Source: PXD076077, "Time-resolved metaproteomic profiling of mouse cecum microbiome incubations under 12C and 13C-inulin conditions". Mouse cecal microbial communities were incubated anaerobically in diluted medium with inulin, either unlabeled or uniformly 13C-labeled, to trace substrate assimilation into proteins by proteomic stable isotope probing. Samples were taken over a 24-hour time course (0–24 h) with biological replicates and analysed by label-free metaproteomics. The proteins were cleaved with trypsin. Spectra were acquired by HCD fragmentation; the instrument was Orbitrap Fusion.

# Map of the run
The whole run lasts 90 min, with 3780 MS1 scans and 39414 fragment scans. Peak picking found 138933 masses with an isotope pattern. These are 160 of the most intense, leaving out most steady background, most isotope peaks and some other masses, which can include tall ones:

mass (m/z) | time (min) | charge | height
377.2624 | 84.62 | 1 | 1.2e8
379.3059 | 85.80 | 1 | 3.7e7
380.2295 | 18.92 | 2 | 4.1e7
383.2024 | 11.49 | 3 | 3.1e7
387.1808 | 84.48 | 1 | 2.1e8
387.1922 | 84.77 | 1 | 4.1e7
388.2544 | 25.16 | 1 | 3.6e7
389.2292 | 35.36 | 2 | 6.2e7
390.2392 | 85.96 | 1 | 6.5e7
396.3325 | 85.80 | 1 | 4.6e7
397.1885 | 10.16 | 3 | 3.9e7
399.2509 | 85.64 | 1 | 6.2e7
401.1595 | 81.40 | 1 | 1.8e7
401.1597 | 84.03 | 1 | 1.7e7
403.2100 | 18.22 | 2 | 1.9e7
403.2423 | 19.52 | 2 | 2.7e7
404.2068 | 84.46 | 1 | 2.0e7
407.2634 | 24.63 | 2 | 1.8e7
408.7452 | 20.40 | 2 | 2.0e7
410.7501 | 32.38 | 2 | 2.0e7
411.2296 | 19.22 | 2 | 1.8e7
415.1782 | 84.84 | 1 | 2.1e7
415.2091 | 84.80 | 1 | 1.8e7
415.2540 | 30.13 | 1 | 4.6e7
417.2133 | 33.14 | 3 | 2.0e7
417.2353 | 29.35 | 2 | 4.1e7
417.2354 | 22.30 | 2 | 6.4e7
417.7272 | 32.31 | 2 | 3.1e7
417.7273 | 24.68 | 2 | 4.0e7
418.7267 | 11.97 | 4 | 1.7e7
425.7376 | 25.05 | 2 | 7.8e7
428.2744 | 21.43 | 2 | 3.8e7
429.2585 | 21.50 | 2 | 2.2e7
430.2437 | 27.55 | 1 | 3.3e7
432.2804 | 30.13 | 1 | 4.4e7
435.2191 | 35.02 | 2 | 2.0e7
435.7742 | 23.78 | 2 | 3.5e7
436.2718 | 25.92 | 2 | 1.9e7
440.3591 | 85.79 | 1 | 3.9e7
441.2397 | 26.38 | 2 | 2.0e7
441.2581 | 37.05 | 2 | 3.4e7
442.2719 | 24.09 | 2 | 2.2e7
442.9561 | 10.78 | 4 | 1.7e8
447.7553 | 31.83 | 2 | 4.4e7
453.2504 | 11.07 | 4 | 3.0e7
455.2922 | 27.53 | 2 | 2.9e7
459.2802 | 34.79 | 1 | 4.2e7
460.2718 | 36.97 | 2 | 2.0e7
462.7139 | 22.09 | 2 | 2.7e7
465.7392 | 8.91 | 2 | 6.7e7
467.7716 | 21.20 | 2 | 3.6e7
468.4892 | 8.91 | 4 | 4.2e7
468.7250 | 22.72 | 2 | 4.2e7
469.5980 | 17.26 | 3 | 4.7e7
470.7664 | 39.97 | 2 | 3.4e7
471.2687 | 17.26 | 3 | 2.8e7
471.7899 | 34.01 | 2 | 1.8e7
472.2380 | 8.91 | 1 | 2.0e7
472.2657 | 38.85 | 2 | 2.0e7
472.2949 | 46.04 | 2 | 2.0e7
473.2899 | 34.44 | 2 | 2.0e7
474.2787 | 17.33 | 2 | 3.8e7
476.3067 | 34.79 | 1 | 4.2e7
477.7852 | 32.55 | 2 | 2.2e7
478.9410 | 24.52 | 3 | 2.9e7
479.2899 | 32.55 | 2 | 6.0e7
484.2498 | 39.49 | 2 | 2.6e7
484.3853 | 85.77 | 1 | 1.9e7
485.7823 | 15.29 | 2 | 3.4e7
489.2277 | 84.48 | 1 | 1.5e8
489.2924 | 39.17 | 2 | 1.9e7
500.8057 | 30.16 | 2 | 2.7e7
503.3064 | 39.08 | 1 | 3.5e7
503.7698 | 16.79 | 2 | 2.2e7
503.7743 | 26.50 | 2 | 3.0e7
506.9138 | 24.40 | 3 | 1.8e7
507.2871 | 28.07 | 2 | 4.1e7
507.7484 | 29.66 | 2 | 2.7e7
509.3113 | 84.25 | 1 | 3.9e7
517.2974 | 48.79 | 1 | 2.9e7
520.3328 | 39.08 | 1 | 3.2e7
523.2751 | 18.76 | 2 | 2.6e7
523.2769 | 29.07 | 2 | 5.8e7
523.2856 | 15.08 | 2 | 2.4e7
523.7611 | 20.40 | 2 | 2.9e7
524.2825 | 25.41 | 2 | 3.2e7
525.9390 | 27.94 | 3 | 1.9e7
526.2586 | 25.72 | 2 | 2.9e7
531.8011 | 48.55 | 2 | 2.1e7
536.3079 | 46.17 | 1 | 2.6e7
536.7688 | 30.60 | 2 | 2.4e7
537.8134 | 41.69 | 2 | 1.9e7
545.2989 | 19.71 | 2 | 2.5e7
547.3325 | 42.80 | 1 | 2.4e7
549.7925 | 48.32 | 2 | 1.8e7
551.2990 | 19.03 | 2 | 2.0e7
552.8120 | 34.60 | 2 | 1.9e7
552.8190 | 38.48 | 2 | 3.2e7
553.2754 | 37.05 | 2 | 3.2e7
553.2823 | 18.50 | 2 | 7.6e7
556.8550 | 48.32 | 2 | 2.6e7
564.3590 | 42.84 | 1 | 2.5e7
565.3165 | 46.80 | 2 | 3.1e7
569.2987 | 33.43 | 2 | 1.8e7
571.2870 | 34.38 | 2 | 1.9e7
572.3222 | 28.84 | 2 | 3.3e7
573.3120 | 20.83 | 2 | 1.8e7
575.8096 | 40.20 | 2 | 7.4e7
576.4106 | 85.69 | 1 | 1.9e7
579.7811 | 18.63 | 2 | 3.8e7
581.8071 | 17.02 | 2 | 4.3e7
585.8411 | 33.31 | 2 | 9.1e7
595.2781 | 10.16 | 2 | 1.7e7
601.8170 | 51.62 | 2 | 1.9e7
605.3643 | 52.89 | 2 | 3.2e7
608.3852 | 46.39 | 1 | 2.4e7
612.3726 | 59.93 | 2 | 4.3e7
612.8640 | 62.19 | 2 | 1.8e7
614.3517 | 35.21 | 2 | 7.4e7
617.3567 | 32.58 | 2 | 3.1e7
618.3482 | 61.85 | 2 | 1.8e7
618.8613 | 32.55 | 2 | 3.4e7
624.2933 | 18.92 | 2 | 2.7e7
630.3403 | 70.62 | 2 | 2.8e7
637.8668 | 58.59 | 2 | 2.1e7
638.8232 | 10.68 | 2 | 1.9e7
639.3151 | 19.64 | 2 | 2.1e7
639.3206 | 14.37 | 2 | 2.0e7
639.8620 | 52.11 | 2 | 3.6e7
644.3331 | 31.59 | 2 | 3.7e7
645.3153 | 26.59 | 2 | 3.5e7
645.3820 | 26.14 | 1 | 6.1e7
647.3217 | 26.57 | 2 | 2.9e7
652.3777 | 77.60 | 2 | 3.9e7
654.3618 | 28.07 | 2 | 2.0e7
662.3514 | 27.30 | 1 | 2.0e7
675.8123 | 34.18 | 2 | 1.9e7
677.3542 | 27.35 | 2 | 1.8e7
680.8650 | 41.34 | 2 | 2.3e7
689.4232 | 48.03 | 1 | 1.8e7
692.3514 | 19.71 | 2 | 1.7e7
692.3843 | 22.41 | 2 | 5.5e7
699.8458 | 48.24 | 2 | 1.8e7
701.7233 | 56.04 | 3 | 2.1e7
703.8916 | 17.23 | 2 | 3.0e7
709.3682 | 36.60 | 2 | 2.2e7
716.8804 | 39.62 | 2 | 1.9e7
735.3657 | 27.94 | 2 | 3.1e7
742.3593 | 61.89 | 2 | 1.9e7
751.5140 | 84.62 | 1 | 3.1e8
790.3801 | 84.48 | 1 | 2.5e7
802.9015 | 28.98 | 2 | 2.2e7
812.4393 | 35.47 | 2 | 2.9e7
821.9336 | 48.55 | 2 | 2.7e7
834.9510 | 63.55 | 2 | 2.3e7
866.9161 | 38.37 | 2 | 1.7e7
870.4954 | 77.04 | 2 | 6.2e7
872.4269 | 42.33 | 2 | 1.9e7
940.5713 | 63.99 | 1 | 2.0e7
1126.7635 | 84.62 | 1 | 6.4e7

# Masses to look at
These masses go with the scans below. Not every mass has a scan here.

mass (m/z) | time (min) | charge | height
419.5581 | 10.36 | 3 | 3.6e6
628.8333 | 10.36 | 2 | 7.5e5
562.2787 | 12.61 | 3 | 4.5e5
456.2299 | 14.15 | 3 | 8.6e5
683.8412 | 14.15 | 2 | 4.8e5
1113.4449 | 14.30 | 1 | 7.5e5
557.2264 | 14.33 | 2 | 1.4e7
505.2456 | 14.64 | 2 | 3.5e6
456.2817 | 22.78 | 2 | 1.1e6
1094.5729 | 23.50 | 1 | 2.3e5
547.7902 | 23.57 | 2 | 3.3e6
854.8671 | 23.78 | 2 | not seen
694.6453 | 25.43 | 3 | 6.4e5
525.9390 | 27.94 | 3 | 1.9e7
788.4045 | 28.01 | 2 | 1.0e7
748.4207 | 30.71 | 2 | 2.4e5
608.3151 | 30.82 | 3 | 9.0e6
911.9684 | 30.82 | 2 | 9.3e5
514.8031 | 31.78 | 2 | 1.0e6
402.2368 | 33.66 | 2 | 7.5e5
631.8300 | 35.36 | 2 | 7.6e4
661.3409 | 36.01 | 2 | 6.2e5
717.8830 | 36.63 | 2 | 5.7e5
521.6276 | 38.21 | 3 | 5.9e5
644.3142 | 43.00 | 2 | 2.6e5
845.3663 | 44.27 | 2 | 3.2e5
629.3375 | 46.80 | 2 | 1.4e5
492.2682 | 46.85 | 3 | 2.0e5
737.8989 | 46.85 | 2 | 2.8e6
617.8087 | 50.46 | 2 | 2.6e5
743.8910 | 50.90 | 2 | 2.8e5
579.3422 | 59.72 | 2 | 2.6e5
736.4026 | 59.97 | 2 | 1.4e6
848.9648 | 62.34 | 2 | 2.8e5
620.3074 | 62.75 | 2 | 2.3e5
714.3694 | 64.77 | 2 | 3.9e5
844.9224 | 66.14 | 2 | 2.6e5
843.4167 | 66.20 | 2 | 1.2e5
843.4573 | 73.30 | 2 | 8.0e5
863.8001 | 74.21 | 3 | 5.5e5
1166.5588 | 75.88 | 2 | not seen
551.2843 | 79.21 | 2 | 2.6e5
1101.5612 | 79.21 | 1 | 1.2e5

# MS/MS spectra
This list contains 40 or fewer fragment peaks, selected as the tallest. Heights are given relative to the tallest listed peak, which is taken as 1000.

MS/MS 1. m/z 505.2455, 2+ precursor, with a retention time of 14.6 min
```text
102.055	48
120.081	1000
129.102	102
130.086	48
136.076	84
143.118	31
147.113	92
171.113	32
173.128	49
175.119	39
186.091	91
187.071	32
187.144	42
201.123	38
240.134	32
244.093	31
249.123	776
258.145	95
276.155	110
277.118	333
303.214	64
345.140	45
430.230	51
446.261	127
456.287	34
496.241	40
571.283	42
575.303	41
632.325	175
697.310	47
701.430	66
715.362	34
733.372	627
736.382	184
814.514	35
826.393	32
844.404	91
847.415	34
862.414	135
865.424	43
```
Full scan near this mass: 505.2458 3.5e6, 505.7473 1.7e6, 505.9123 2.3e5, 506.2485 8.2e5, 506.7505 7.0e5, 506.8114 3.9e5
Peak identities:
- E immonium, 102.055
- F immonium, 120.081
- y1-H2O, 129.102
- y1-NH3, 130.086
- internal GL-CO, 143.118
- y1, 147.113
- internal GL, 171.113
- internal GE, 187.071
- internal GEG, 244.093
- a2, 249.123
- y2-H2O, 258.145
- y2, 276.155
- b2, 277.118
- internal TGEG, 345.140
- y4, 446.261
- prec-H2O++, 496.241
- y5, 575.303
- y6, 632.325
- y7-H2O, 715.362
- y7, 733.372
- y8-H2O, 844.404
- y8, 862.414
ID: FETGEGLEK
Match probability: 75%
Also possible: FETGEGIEK (25%)

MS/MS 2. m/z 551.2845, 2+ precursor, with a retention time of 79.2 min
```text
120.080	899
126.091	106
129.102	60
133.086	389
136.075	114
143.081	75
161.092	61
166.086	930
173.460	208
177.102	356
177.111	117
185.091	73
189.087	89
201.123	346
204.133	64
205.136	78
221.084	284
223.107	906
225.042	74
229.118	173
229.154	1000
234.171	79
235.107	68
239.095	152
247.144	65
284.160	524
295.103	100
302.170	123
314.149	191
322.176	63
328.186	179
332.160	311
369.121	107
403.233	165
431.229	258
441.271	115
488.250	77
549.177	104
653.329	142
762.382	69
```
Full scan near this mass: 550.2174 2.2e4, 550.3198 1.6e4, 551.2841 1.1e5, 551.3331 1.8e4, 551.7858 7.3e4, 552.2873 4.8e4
Peak identities:
- F immonium, 120.080
- a2, 161.092
- y1, 166.086
- internal PS, 185.091
- b2, 189.087
- y2, 223.107
- internal SF, 235.107
- internal FV, 247.144
- b3-H2O, 284.160
- b3, 302.170
- internal FPS-H2O, 314.149
- y3, 322.176
- internal FPS, 332.160
- b4-H2O, 431.229
- internal PSFVG, 488.250
- y6, 653.329
- b7-H2O, 762.382
ID: STIFPSFVGF
Match probability: 99%

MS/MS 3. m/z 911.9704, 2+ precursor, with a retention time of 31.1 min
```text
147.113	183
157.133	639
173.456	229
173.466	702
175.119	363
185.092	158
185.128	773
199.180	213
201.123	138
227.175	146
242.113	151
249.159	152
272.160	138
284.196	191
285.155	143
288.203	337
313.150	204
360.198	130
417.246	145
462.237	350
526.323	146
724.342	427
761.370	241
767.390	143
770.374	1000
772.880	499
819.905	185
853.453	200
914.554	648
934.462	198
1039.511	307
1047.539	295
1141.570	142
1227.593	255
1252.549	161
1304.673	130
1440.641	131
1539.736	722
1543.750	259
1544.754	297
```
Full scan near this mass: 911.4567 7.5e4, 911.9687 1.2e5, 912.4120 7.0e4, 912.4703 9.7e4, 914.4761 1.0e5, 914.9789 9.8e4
Peak identities:
- a2, 157.133
- y1, 175.119
- internal PS, 185.092
- b2, 185.128
- internal PSG, 242.113
- b3, 284.196
- y2, 288.203
- internal PSGA, 313.150
- y3, 417.246
- y15-H2O++, 761.370
- y15++, 770.374
- y16++, 819.905
- y7, 853.453
- y9, 1039.511
- y11, 1227.593
- y15, 1539.736
ID: AIVPSGASTGEHEAVELR
Match probability: 90%

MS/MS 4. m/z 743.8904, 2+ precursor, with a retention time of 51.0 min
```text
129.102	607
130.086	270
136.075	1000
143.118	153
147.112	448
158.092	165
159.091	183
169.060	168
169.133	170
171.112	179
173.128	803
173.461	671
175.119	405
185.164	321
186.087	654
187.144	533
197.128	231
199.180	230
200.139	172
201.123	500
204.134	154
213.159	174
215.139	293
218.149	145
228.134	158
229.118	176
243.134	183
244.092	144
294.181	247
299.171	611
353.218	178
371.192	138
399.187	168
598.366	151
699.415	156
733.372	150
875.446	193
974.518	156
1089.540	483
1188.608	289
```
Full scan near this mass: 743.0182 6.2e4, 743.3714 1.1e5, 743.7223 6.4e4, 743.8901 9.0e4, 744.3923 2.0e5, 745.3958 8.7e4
Peak identities: nothing assigned
ID: no confident match

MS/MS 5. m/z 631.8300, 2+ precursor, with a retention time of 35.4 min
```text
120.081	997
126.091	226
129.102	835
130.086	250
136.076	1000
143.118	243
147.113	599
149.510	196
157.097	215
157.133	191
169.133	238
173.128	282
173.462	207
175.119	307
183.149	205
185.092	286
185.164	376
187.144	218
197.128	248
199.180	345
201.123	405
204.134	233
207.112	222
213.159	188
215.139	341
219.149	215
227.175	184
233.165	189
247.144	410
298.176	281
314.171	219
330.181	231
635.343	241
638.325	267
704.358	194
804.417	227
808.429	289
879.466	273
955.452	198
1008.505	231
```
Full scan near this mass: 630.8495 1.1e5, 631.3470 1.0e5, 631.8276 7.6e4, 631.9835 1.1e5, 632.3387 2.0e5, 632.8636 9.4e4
Peak identities:
- F immonium, 120.081
- y1-H2O, 129.102
- y1-NH3, 130.086
- y1, 147.113
- a2, 173.128
- b2, 201.123
- b3-H2O, 330.181
ID: LSFLQQDHFK
Match probability: 60%

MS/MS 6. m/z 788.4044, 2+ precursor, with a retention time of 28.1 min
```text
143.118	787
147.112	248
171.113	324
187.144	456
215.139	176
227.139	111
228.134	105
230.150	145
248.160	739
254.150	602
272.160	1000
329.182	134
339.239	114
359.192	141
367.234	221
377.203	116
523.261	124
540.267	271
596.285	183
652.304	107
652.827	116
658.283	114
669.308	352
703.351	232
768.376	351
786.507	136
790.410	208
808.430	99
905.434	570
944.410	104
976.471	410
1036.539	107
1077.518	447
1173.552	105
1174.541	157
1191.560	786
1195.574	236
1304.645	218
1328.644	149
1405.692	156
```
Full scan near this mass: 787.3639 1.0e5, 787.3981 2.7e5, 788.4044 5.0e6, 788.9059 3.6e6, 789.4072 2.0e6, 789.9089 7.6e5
Peak identities:
- a2, 143.118
- y1, 147.112
- b2, 171.113
- internal IT-CO, 187.144
- internal IT, 215.139
- internal IN, 228.134
- y2-H2O, 230.150
- y2, 248.160
- b3-H2O, 254.150
- b3, 272.160
- internal TIN, 329.182
- y3-H2O, 359.192
- b4-H2O, 367.234
- y3, 377.203
- y4, 540.267
- y10++, 596.285
- y11++, 652.827
- y5, 669.308
- y12++, 703.351
- y6, 768.376
- b8, 808.430
- y7, 905.434
- y8, 976.471
- b10, 1036.539
- y9, 1077.518
- y10-H2O, 1173.552
- y10-NH3, 1174.541
- y10, 1191.560
- y11, 1304.645
- b12, 1328.644
- y12, 1405.692
ID: GITINTAHVEYETK
Match probability: 99%

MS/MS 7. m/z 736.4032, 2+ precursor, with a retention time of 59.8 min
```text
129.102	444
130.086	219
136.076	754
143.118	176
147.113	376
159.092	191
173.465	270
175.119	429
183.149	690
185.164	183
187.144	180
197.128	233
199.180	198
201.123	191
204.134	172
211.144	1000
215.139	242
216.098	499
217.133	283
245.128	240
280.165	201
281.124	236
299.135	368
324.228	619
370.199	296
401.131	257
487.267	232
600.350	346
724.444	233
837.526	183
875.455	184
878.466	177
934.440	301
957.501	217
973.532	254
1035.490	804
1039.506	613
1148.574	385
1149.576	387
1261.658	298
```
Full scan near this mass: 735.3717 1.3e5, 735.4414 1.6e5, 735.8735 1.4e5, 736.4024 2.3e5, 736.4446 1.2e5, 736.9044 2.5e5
Peak identities:
- y1-H2O, 129.102
- y1-NH3, 130.086
- y1, 147.113
- W immonium, 159.092
- a2, 183.149
- b2, 211.144
- b3, 324.228
- y5, 600.350
- y8, 934.440
- y9, 1035.490
- y10, 1148.574
- y10 iso1, 1149.576
- y11, 1261.658
ID: LPLITSC[+57.0215]SPGWIK
Match probability: 99%

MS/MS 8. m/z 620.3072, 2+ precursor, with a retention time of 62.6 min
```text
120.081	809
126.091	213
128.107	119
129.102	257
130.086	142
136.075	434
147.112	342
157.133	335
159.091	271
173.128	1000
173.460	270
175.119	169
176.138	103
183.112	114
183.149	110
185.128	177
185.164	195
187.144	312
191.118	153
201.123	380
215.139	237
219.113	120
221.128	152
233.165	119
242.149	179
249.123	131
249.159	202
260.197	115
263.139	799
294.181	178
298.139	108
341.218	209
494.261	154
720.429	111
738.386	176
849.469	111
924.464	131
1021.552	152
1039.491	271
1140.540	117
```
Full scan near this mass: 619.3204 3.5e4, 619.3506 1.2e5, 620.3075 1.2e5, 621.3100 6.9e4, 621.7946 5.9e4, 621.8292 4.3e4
Peak identities:
- F immonium, 120.081
- y1-H2O, 129.102
- y1-NH3, 130.086
- y1, 147.112
- internal IA-CO, 157.133
- W immonium, 159.091
- a2, 173.128
- b2-H2O, 183.112
- internal IA, 185.128
- b2, 201.123
- y2, 294.181
- b3-H2O, 298.139
- y4, 494.261
- y6, 738.386
- y7, 924.464
- y8, 1039.491
- y9, 1140.540
ID: VTDWMIAEFK
Match probability: 99%

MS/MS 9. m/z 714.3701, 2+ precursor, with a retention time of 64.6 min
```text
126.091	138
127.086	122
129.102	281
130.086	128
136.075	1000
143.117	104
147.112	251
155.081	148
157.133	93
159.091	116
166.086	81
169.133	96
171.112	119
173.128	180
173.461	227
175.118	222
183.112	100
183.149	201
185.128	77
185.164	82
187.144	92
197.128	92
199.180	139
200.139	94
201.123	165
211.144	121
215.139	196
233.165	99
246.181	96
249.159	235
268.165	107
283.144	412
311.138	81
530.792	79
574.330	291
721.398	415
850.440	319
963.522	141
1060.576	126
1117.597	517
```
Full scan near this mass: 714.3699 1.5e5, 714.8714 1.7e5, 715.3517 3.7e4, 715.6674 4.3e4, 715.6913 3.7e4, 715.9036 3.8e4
Peak identities:
- internal GP-CO, 127.086
- Y immonium, 136.075
- internal GL-CO, 143.117
- internal GP, 155.081
- internal GL, 171.112
- y1, 175.118
- internal PL-CO, 183.149
- internal PL, 211.144
- internal GPL, 268.165
- a2, 283.144
- b2, 311.138
- y10++, 530.792
- y6, 574.330
- y7, 721.398
- y8, 850.440
- y9, 963.522
- y10, 1060.576
- y11, 1117.597
ID: FYGPLEFGTAGLR
Match probability: 99%

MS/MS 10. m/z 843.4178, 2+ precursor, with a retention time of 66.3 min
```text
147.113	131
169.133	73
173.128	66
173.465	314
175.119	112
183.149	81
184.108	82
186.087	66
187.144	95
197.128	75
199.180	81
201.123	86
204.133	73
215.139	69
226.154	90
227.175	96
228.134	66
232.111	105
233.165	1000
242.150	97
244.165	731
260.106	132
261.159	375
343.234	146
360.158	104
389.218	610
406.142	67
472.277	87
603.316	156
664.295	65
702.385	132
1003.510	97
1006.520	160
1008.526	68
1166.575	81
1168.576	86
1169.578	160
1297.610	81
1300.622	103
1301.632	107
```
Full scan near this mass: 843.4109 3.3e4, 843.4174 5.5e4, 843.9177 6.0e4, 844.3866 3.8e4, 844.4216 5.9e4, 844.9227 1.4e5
Peak identities:
- y1, 147.113
- internal VP-CO, 169.133
- internal VP, 197.128
- y2-H2O, 226.154
- a2, 233.165
- internal IQ, 242.150
- y2, 244.165
- b2, 261.159
- y3, 343.234
- internal VME, 360.158
- b3, 389.218
- y4, 472.277
- y5, 603.316
- y6, 702.385
- y9, 1003.510
- y11, 1297.610
ID: FIQM[+15.9949]FSDVVMEVPK
Match probability: 99%

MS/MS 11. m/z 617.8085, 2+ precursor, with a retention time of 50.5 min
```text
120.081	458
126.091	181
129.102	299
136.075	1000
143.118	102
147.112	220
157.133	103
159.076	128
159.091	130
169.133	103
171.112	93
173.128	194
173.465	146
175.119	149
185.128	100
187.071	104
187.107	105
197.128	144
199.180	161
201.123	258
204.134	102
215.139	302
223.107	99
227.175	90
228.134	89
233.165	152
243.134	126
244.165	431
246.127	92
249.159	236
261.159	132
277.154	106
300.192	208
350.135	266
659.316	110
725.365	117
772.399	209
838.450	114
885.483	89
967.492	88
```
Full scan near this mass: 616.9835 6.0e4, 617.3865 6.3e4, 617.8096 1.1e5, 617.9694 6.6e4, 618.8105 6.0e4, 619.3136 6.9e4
Peak identities:
- y1-H2O, 129.102
- Y immonium, 136.075
- y1, 147.112
- a2, 159.076
- W immonium, 159.091
- b2, 187.071
- y2, 244.165
- b3, 350.135
- y5, 659.316
- y6, 772.399
- y7, 885.483
ID: GEYIINWDPK
Match probability: 99%

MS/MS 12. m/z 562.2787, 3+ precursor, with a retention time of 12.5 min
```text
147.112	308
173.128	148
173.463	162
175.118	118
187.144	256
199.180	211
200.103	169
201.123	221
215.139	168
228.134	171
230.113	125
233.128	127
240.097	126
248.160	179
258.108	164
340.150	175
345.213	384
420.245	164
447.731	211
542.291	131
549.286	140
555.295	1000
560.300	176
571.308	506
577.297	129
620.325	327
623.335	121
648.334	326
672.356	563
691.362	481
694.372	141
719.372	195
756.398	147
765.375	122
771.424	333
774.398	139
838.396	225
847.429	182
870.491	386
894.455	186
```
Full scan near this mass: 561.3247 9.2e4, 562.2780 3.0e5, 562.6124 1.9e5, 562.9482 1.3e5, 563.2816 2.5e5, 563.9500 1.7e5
Peak identities:
- y1, 147.112
- y2, 248.160
- y4, 420.245
- y5, 549.286
- b5, 577.297
- y6, 620.325
- b6, 648.334
- y7, 691.362
- b7, 719.372
- y8-CH4SO, 774.398
- y8, 838.396
- b8, 847.429
ID: KSTPYAAQM[+15.9949]AAETATK
Match probability: 99%

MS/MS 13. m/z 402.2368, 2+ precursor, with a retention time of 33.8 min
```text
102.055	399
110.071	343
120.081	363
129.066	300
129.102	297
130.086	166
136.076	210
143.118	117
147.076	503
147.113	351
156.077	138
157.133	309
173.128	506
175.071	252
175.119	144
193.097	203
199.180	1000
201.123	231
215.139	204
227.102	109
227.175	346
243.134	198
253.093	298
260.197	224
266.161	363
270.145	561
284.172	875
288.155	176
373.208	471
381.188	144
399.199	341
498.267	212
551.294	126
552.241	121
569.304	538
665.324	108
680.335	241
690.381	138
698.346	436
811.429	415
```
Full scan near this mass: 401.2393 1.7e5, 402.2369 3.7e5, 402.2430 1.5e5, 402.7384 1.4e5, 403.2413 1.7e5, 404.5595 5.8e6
Peak identities: nothing assigned
ID: none found

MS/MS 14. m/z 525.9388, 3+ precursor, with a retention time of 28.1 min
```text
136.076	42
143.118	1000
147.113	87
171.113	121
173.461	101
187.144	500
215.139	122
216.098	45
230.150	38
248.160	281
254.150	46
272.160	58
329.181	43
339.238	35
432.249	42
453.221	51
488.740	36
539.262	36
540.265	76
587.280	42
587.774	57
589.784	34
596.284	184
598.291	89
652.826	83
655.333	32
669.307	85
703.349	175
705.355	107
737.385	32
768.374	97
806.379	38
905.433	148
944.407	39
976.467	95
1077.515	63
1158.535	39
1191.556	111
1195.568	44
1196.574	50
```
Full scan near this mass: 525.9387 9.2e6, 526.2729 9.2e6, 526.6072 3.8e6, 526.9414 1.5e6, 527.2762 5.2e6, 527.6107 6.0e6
Same neutral mass as scan 6, at another charge and at about the same time. The peaks in common include scan 6's y6, y7, y8, y9, y10, y10++, y11++ and y12++.
Peak identities:
- Y immonium, 136.076
- a2, 143.118
- y1, 147.113
- b2, 171.113
- internal IT-CO, 187.144
- internal IT, 215.139
- internal NT, 216.098
- y2-H2O, 230.150
- y2, 248.160
- b3-H2O, 254.150
- b3, 272.160
- internal TIN, 329.181
- y7++, 453.221
- y8++, 488.740
- y9++, 539.262
- y4, 540.265
- y10-H2O++, 587.280
- y10-NH3++, 587.774
- y10++, 596.284
- y11++, 652.826
- y5, 669.307
- y12++, 703.349
- y6, 768.374
- y7, 905.433
- y8, 976.467
- y9, 1077.515
- y10, 1191.556
ID: GITINTAHVEYETK
Match probability: 99%

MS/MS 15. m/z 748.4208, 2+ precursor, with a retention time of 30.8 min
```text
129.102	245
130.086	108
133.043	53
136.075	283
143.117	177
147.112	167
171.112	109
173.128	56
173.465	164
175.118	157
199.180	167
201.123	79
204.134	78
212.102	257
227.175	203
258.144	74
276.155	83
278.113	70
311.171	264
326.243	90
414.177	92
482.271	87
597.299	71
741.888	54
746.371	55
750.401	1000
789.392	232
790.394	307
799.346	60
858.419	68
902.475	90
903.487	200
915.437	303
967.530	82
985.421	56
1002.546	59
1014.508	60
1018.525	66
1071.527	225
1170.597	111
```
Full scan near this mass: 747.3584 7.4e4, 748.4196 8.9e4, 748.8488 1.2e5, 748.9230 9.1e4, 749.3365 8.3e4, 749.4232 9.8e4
Peak identities:
- y1, 175.118
- a2, 199.180
- b2, 227.175
- b3, 326.243
- y9, 858.419
- y10, 915.437
- y11, 1014.508
- y12, 1071.527
- y13, 1170.597
ID: IIVVGVGGGGNNAVNR
Match probability: 90%

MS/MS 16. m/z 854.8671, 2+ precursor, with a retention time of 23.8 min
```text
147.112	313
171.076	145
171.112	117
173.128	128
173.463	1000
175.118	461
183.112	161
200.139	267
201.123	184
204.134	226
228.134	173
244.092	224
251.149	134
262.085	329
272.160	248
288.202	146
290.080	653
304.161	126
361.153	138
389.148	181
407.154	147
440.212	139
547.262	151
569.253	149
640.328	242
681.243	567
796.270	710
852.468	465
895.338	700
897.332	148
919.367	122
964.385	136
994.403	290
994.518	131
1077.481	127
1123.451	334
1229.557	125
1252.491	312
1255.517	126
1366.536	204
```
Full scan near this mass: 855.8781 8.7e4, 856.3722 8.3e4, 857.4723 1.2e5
Peak identities:
- y1, 175.118
- b3, 272.160
- y2, 304.161
- b5-NH3, 440.212
- b6-NH3, 569.253
- y5, 681.243
- y6, 796.270
- y7, 895.338
- y8, 994.403
- y9, 1123.451
- y10, 1252.491
- y11, 1366.536
ID: TGLANEEVVN[+0.9840]GC[+57.0215]C[+57.0215]ER
Match probability: 99%

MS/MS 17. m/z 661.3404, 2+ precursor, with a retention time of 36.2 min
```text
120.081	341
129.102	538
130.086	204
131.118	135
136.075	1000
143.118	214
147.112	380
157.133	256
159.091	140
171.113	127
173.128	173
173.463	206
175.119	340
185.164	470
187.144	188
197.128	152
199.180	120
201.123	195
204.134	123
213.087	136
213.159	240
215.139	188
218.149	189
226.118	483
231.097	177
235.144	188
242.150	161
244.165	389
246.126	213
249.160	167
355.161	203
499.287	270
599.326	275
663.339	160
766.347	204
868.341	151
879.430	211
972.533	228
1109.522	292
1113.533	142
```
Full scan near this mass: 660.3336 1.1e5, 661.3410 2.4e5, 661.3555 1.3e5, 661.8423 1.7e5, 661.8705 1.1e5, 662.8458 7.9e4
Peak identities:
- F immonium, 120.081
- y1, 175.119
- a2, 185.164
- b2, 213.159
- y6, 766.347
- y7, 879.430
- y9, 1109.522
ID: VLTEINSDQFR
Match probability: 90%

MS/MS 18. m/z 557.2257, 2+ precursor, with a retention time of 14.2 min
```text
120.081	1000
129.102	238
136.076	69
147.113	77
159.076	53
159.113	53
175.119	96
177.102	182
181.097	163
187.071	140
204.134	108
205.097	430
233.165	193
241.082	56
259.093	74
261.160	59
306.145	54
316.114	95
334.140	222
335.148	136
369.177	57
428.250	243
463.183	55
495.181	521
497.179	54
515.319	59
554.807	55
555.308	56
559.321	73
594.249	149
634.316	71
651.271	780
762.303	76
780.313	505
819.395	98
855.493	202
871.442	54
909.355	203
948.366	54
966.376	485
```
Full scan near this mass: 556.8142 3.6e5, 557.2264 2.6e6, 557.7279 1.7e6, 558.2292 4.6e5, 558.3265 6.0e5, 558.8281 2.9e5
Peak identities:
- F immonium, 120.081
- internal GE-CO, 159.076
- y1, 175.119
- a2, 177.102
- internal GE, 187.071
- b2, 205.097
- internal EQ[+0.9840]-H2O, 241.082
- internal EQ[+0.9840], 259.093
- a3, 306.145
- internal GEQ[+0.9840], 316.114
- b3, 334.140
- y2, 335.148
- b4, 463.183
- y3, 495.181
- y4, 594.249
- y5, 651.271
- y6, 780.313
- y7, 909.355
- y8-H2O, 948.366
- y8, 966.376
ID: FGEQ[+0.9840]GVC[+57.0215]C[+57.0215]R
Match probability: 99%

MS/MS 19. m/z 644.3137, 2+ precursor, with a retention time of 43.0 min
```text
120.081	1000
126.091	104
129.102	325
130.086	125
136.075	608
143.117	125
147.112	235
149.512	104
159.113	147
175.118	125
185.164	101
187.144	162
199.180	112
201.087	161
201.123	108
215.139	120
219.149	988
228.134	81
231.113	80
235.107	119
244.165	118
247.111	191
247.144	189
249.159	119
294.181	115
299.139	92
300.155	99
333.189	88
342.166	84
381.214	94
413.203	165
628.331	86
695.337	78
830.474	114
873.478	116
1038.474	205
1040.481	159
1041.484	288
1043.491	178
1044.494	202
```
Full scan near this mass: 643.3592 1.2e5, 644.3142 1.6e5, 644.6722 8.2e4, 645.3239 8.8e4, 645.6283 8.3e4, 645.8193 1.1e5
Peak identities: nothing assigned
ID: unassigned

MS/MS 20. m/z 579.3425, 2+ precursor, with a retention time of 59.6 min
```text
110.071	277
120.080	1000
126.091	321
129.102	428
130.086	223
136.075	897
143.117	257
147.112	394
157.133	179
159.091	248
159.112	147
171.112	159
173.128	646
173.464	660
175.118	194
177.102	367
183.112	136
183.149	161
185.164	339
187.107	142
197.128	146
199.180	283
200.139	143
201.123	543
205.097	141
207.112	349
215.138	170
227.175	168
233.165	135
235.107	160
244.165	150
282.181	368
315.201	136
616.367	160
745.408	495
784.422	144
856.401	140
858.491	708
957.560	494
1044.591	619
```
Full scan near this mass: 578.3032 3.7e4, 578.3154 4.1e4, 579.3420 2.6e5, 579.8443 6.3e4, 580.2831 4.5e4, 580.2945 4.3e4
Peak identities: nothing assigned
ID: no confident match

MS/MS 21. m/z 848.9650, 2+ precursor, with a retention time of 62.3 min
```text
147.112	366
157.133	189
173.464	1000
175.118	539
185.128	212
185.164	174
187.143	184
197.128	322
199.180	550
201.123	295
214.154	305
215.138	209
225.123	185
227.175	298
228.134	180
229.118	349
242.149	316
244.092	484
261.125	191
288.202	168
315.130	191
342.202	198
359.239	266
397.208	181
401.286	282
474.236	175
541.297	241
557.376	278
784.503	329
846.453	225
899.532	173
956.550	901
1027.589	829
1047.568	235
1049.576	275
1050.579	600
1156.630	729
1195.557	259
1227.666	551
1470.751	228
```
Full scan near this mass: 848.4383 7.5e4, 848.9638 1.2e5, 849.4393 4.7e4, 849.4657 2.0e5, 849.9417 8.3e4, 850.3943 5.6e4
Peak identities:
- y1, 175.118
- a2, 199.180
- internal LD-CO, 201.123
- b2, 227.175
- internal LD, 229.118
- internal DQ, 244.092
- y2, 288.202
- internal DQA, 315.130
- b3, 342.202
- y3, 401.286
- b5, 541.297
- y7, 784.503
- y8, 899.532
- y9, 956.550
- y10, 1027.589
- y11, 1156.630
- y12, 1227.666
- y14, 1470.751
ID: LLDQAEAGDNVGLLLR
Match probability: 99%

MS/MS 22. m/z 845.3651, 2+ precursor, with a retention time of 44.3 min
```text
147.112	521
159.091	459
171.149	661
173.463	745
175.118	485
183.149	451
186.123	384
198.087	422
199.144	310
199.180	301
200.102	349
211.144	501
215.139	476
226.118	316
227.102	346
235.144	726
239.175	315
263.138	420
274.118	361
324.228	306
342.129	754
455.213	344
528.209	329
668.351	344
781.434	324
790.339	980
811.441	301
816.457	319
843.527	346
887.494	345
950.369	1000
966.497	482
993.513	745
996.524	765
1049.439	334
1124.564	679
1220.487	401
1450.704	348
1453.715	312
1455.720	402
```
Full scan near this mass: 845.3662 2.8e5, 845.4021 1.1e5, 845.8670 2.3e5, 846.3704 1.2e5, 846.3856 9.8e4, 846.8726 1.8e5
Peak identities:
- y1, 147.112
- W immonium, 159.091
- a2, 183.149
- y2-H2O, 186.123
- b2, 211.144
- internal PQ[+0.9840]D, 342.129
- b4, 455.213
- internal PQ[+0.9840]DW, 528.209
- y7, 790.339
- y8, 950.369
- y9, 1049.439
ID: LPQ[+0.9840]DWVC[+57.0215]PEC[+57.0215]AEGK
Match probability: 90%

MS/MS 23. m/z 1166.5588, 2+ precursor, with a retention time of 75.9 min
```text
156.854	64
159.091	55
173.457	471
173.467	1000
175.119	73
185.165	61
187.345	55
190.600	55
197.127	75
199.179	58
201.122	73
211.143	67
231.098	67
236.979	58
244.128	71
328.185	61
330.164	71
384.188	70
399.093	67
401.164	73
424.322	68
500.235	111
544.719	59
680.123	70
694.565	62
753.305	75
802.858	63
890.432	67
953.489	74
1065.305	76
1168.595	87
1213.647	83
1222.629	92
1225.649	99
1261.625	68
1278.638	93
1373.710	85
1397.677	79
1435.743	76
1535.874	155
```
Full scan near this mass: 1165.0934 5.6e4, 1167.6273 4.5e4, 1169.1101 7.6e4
Peak identities: nothing assigned
ID: none found

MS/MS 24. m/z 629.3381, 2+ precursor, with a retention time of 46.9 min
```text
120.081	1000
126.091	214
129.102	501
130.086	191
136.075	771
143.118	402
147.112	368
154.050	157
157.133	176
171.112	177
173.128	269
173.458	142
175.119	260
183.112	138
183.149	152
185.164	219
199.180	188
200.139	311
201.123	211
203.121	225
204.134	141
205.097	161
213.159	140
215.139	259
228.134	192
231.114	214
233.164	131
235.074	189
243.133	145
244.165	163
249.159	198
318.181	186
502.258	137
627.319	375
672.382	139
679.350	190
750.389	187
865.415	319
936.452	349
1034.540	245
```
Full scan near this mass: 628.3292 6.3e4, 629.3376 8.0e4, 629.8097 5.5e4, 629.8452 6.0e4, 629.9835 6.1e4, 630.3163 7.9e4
Peak identities:
- y1-H2O, 129.102
- y1-NH3, 130.086
- a2, 143.118
- y1, 147.112
- b2, 171.112
- a3, 200.139
- y2, 204.134
- b3, 228.134
ID: AVGEALEEIAAGK
Match probability: 90%

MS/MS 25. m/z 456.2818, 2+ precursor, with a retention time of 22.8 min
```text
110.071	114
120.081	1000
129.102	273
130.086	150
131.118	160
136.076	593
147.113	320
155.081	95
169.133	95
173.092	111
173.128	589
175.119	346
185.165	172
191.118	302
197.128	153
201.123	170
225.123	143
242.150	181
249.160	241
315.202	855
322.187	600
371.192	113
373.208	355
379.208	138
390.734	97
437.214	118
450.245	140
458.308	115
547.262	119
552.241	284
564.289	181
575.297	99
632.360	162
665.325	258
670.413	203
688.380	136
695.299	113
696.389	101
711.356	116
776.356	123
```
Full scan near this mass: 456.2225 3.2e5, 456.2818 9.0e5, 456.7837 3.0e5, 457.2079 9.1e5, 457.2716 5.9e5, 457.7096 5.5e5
Peak identities:
- y1-H2O, 129.102
- y1-NH3, 130.086
- y1, 147.113
- y2-NH3, 201.123
- b2-NH3, 225.123
- b2, 242.150
- y3, 315.202
- b3, 371.192
- y7-H2O++, 390.734
- y6, 670.413
ID: IQELIPAK
Match probability: 85%

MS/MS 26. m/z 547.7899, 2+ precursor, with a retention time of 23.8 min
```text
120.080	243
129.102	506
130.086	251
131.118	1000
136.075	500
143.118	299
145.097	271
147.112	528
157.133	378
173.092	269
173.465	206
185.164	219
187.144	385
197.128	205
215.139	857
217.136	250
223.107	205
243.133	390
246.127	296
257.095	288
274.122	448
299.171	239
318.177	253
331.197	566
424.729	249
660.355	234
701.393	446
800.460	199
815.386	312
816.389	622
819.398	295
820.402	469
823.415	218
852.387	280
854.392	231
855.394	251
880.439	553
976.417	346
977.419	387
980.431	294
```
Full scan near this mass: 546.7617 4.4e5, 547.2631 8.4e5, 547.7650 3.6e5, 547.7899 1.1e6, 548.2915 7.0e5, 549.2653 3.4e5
Peak identities:
- y1-H2O, 129.102
- y1-NH3, 130.086
- Y immonium, 136.075
- y1, 147.112
- a2, 187.144
- b2-H2O, 197.128
- b2, 215.139
- y3, 331.197
- y6, 660.355
- y7, 823.415
- y8, 880.439
ID: LTGYSLEPSK
Match probability: 99%

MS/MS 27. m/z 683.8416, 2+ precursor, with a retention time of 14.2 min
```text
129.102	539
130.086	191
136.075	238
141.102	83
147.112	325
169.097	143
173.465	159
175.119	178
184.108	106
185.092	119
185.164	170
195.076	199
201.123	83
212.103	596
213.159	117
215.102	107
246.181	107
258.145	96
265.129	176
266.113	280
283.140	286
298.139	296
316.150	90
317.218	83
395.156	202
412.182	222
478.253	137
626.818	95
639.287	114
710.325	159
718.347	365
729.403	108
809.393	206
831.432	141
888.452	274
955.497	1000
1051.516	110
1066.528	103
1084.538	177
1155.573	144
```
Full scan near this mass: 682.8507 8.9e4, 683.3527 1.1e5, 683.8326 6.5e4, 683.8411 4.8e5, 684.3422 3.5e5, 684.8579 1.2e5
Peak identities:
- y1-H2O, 129.102
- y1-NH3, 130.086
- internal PA-CO, 141.102
- y1, 147.112
- internal PA, 169.097
- a2, 184.108
- b2-NH3, 195.076
- b2, 212.103
- y2, 246.181
- b3-H2O, 265.129
- b3-NH3, 266.113
- b3, 283.140
- internal PAE, 298.139
- y3, 317.218
- b4-NH3, 395.156
- b4, 412.182
- y8++, 478.253
- y11++, 626.818
- internal PEFHQ, 639.287
- internal PEFHQA, 710.325
- y6, 729.403
- y8, 955.497
- y9-H2O, 1066.528
- y9, 1084.538
- y10, 1155.573
ID: NPAEPEFHQAVK
Match probability: 99%

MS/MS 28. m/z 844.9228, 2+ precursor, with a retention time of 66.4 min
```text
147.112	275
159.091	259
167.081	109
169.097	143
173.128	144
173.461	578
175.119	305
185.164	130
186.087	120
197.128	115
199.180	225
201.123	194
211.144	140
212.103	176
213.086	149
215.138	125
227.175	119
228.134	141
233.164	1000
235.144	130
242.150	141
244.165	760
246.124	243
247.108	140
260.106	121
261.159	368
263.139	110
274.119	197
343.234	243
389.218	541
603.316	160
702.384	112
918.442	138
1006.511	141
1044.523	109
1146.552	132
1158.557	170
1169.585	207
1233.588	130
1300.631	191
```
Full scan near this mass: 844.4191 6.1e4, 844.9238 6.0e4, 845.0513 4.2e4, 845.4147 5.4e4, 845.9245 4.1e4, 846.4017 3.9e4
Peak identities:
- y1, 147.112
- a2, 233.164
- y2, 244.165
- b2, 261.159
- y3, 343.234
- b3, 389.218
- y5, 603.316
- y6, 702.384
ID: FIQM[+15.9949]FSDVVMEVPK picked at isotope +3
Match probability: 99%

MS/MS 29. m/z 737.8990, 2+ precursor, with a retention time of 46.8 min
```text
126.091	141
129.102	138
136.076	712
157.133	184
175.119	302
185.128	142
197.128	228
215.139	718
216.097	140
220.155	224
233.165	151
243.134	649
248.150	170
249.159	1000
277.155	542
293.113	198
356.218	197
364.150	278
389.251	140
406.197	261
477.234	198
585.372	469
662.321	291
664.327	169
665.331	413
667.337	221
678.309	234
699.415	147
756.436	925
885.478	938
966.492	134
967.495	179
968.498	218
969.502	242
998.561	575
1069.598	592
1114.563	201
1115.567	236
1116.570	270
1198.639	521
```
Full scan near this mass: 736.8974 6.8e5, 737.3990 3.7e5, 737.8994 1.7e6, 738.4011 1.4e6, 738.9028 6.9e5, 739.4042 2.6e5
Peak identities:
- Y immonium, 136.076
- internal AL-CO, 157.133
- y1, 175.119
- internal AL, 185.128
- internal PV, 197.128
- internal TI, 215.139
- internal LE, 243.134
- a2, 249.159
- b2, 277.155
- internal YE, 293.113
- internal YEA, 364.150
- y3, 389.251
- b3, 406.197
- b4, 477.234
- y5, 585.372
- y6, 699.415
- y7, 756.436
- y8, 885.478
- y9, 998.561
- y10, 1069.598
- y11, 1198.639
ID: LYEALEGNPVTIR
Match probability: 99%

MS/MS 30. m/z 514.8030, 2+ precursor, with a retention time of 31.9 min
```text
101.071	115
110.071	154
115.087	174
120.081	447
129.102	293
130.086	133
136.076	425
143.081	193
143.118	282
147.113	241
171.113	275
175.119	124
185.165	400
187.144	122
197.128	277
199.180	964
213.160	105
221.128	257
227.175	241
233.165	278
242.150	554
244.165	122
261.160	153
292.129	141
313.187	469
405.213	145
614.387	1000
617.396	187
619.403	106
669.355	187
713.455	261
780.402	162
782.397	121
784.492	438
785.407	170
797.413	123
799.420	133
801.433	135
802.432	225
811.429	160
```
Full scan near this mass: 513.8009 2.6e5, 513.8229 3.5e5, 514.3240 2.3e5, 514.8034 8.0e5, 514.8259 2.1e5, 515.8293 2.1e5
Peak identities:
- y1-H2O, 129.102
- y1-NH3, 130.086
- y1, 147.113
- a2, 199.180
- b2, 227.175
- y2, 261.160
- y7-NH3, 782.397
- y7, 799.420
ID: LINVPVENK picked at isotope +3
Match probability: 25%

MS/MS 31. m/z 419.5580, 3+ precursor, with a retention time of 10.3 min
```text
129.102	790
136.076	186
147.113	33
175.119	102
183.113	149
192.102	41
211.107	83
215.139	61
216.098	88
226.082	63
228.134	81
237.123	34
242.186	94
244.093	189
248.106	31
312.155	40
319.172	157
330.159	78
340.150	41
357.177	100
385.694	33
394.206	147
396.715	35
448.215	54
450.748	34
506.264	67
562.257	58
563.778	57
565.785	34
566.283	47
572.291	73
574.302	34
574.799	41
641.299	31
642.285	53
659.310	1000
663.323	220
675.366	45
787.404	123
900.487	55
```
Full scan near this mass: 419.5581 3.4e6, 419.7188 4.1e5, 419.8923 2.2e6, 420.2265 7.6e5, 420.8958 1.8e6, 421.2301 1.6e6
Peak identities:
- y1, 175.119
- b2-NH3, 211.107
- y4-NH3++, 216.098
- internal NE-H2O, 226.082
- b2, 228.134
- internal LK, 242.186
- internal NE, 244.093
- y3, 319.172
- y6++, 330.159
- b3-NH3, 340.150
- b3, 357.177
- y7-NH3++, 385.694
- y7++, 394.206
- b7-NH3++, 396.715
- y4, 448.215
- y8++, 450.748
- y9-H2O++, 506.264
- y5, 562.257
- y10-NH3++, 563.778
- y10++, 572.291
- y6-H2O, 641.299
- y6-NH3, 642.285
- y6, 659.310
- y7, 787.404
- y8, 900.487
ID: LNELKPNEGSR
Match probability: 99%

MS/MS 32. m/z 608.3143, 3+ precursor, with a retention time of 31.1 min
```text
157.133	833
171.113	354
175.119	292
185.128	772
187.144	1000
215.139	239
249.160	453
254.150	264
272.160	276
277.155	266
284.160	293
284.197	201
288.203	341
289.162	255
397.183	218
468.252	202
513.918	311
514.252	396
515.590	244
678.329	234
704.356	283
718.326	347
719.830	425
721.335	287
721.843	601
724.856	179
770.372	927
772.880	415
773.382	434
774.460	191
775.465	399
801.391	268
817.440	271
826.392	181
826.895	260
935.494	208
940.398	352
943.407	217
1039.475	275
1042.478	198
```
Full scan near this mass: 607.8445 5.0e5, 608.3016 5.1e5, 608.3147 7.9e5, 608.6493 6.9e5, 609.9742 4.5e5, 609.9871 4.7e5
The same neutral mass as scan 3, at another charge and at about the same time. Shared peaks include that scan's b2, b3, y1, y2 and y15++.
Peak identities:
- a2, 157.133
- y1, 175.119
- b2, 185.128
- internal VPS, 284.160
- b3, 284.197
- y2, 288.203
- y15+++, 513.918
- y15+++ iso1, 514.252
- y13++, 678.329
- y14++, 721.843
- y15++, 770.372
ID: AIVPSGASTGEHEAVELR
Match probability: 90%

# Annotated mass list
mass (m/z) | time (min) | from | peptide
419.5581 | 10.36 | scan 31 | LNELKPNEGSR
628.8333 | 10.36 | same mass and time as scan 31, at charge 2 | LNELKPNEGSR
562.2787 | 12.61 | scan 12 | KSTPYAAQM[+15.9949]AAETATK
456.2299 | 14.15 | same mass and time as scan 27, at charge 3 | NPAEPEFHQAVK
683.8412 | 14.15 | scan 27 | NPAEPEFHQAVK
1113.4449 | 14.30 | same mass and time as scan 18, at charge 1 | FGEQ[+0.9840]GVC[+57.0215]C[+57.0215]R
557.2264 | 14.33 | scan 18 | FGEQ[+0.9840]GVC[+57.0215]C[+57.0215]R
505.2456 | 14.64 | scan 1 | FETGEGLEK (I or L uncertain)
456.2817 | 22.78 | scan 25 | IQELIPAK
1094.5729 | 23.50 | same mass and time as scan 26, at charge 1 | LTGYSLEPSK
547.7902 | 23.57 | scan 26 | LTGYSLEPSK
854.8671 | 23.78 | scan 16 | TGLANEEVVN[+0.9840]GC[+57.0215]C[+57.0215]ER
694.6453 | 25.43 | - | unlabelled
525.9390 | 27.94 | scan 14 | GITINTAHVEYETK
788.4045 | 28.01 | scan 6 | GITINTAHVEYETK
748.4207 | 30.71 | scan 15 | IIVVGVGGGGNNAVNR
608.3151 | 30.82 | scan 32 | AIVPSGASTGEHEAVELR
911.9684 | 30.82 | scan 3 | AIVPSGASTGEHEAVELR
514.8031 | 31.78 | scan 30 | LINVPVENK picked at isotope +3 (only a guess)
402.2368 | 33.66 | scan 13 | unlabelled
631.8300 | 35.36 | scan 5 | LSFLQQDHFK (uncertain)
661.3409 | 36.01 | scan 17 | VLTEINSDQFR
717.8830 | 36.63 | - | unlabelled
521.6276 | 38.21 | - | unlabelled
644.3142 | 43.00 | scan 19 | unlabelled
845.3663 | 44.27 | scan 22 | LPQ[+0.9840]DWVC[+57.0215]PEC[+57.0215]AEGK
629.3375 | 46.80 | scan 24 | AVGEALEEIAAGK
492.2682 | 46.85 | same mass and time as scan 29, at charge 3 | LYEALEGNPVTIR
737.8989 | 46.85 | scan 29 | LYEALEGNPVTIR
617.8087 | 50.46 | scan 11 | GEYIINWDPK
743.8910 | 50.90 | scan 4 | unlabelled
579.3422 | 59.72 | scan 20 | unlabelled
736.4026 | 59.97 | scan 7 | LPLITSC[+57.0215]SPGWIK
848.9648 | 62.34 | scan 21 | LLDQAEAGDNVGLLLR
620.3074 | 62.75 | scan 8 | VTDWMIAEFK
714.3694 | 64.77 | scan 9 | FYGPLEFGTAGLR
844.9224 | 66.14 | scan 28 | FIQM[+15.9949]FSDVVMEVPK picked at isotope +3
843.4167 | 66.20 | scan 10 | FIQM[+15.9949]FSDVVMEVPK
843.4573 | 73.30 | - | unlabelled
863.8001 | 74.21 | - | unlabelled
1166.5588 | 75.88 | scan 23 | unlabelled
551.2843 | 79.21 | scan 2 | STIFPSFVGF
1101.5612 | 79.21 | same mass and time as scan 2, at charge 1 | STIFPSFVGF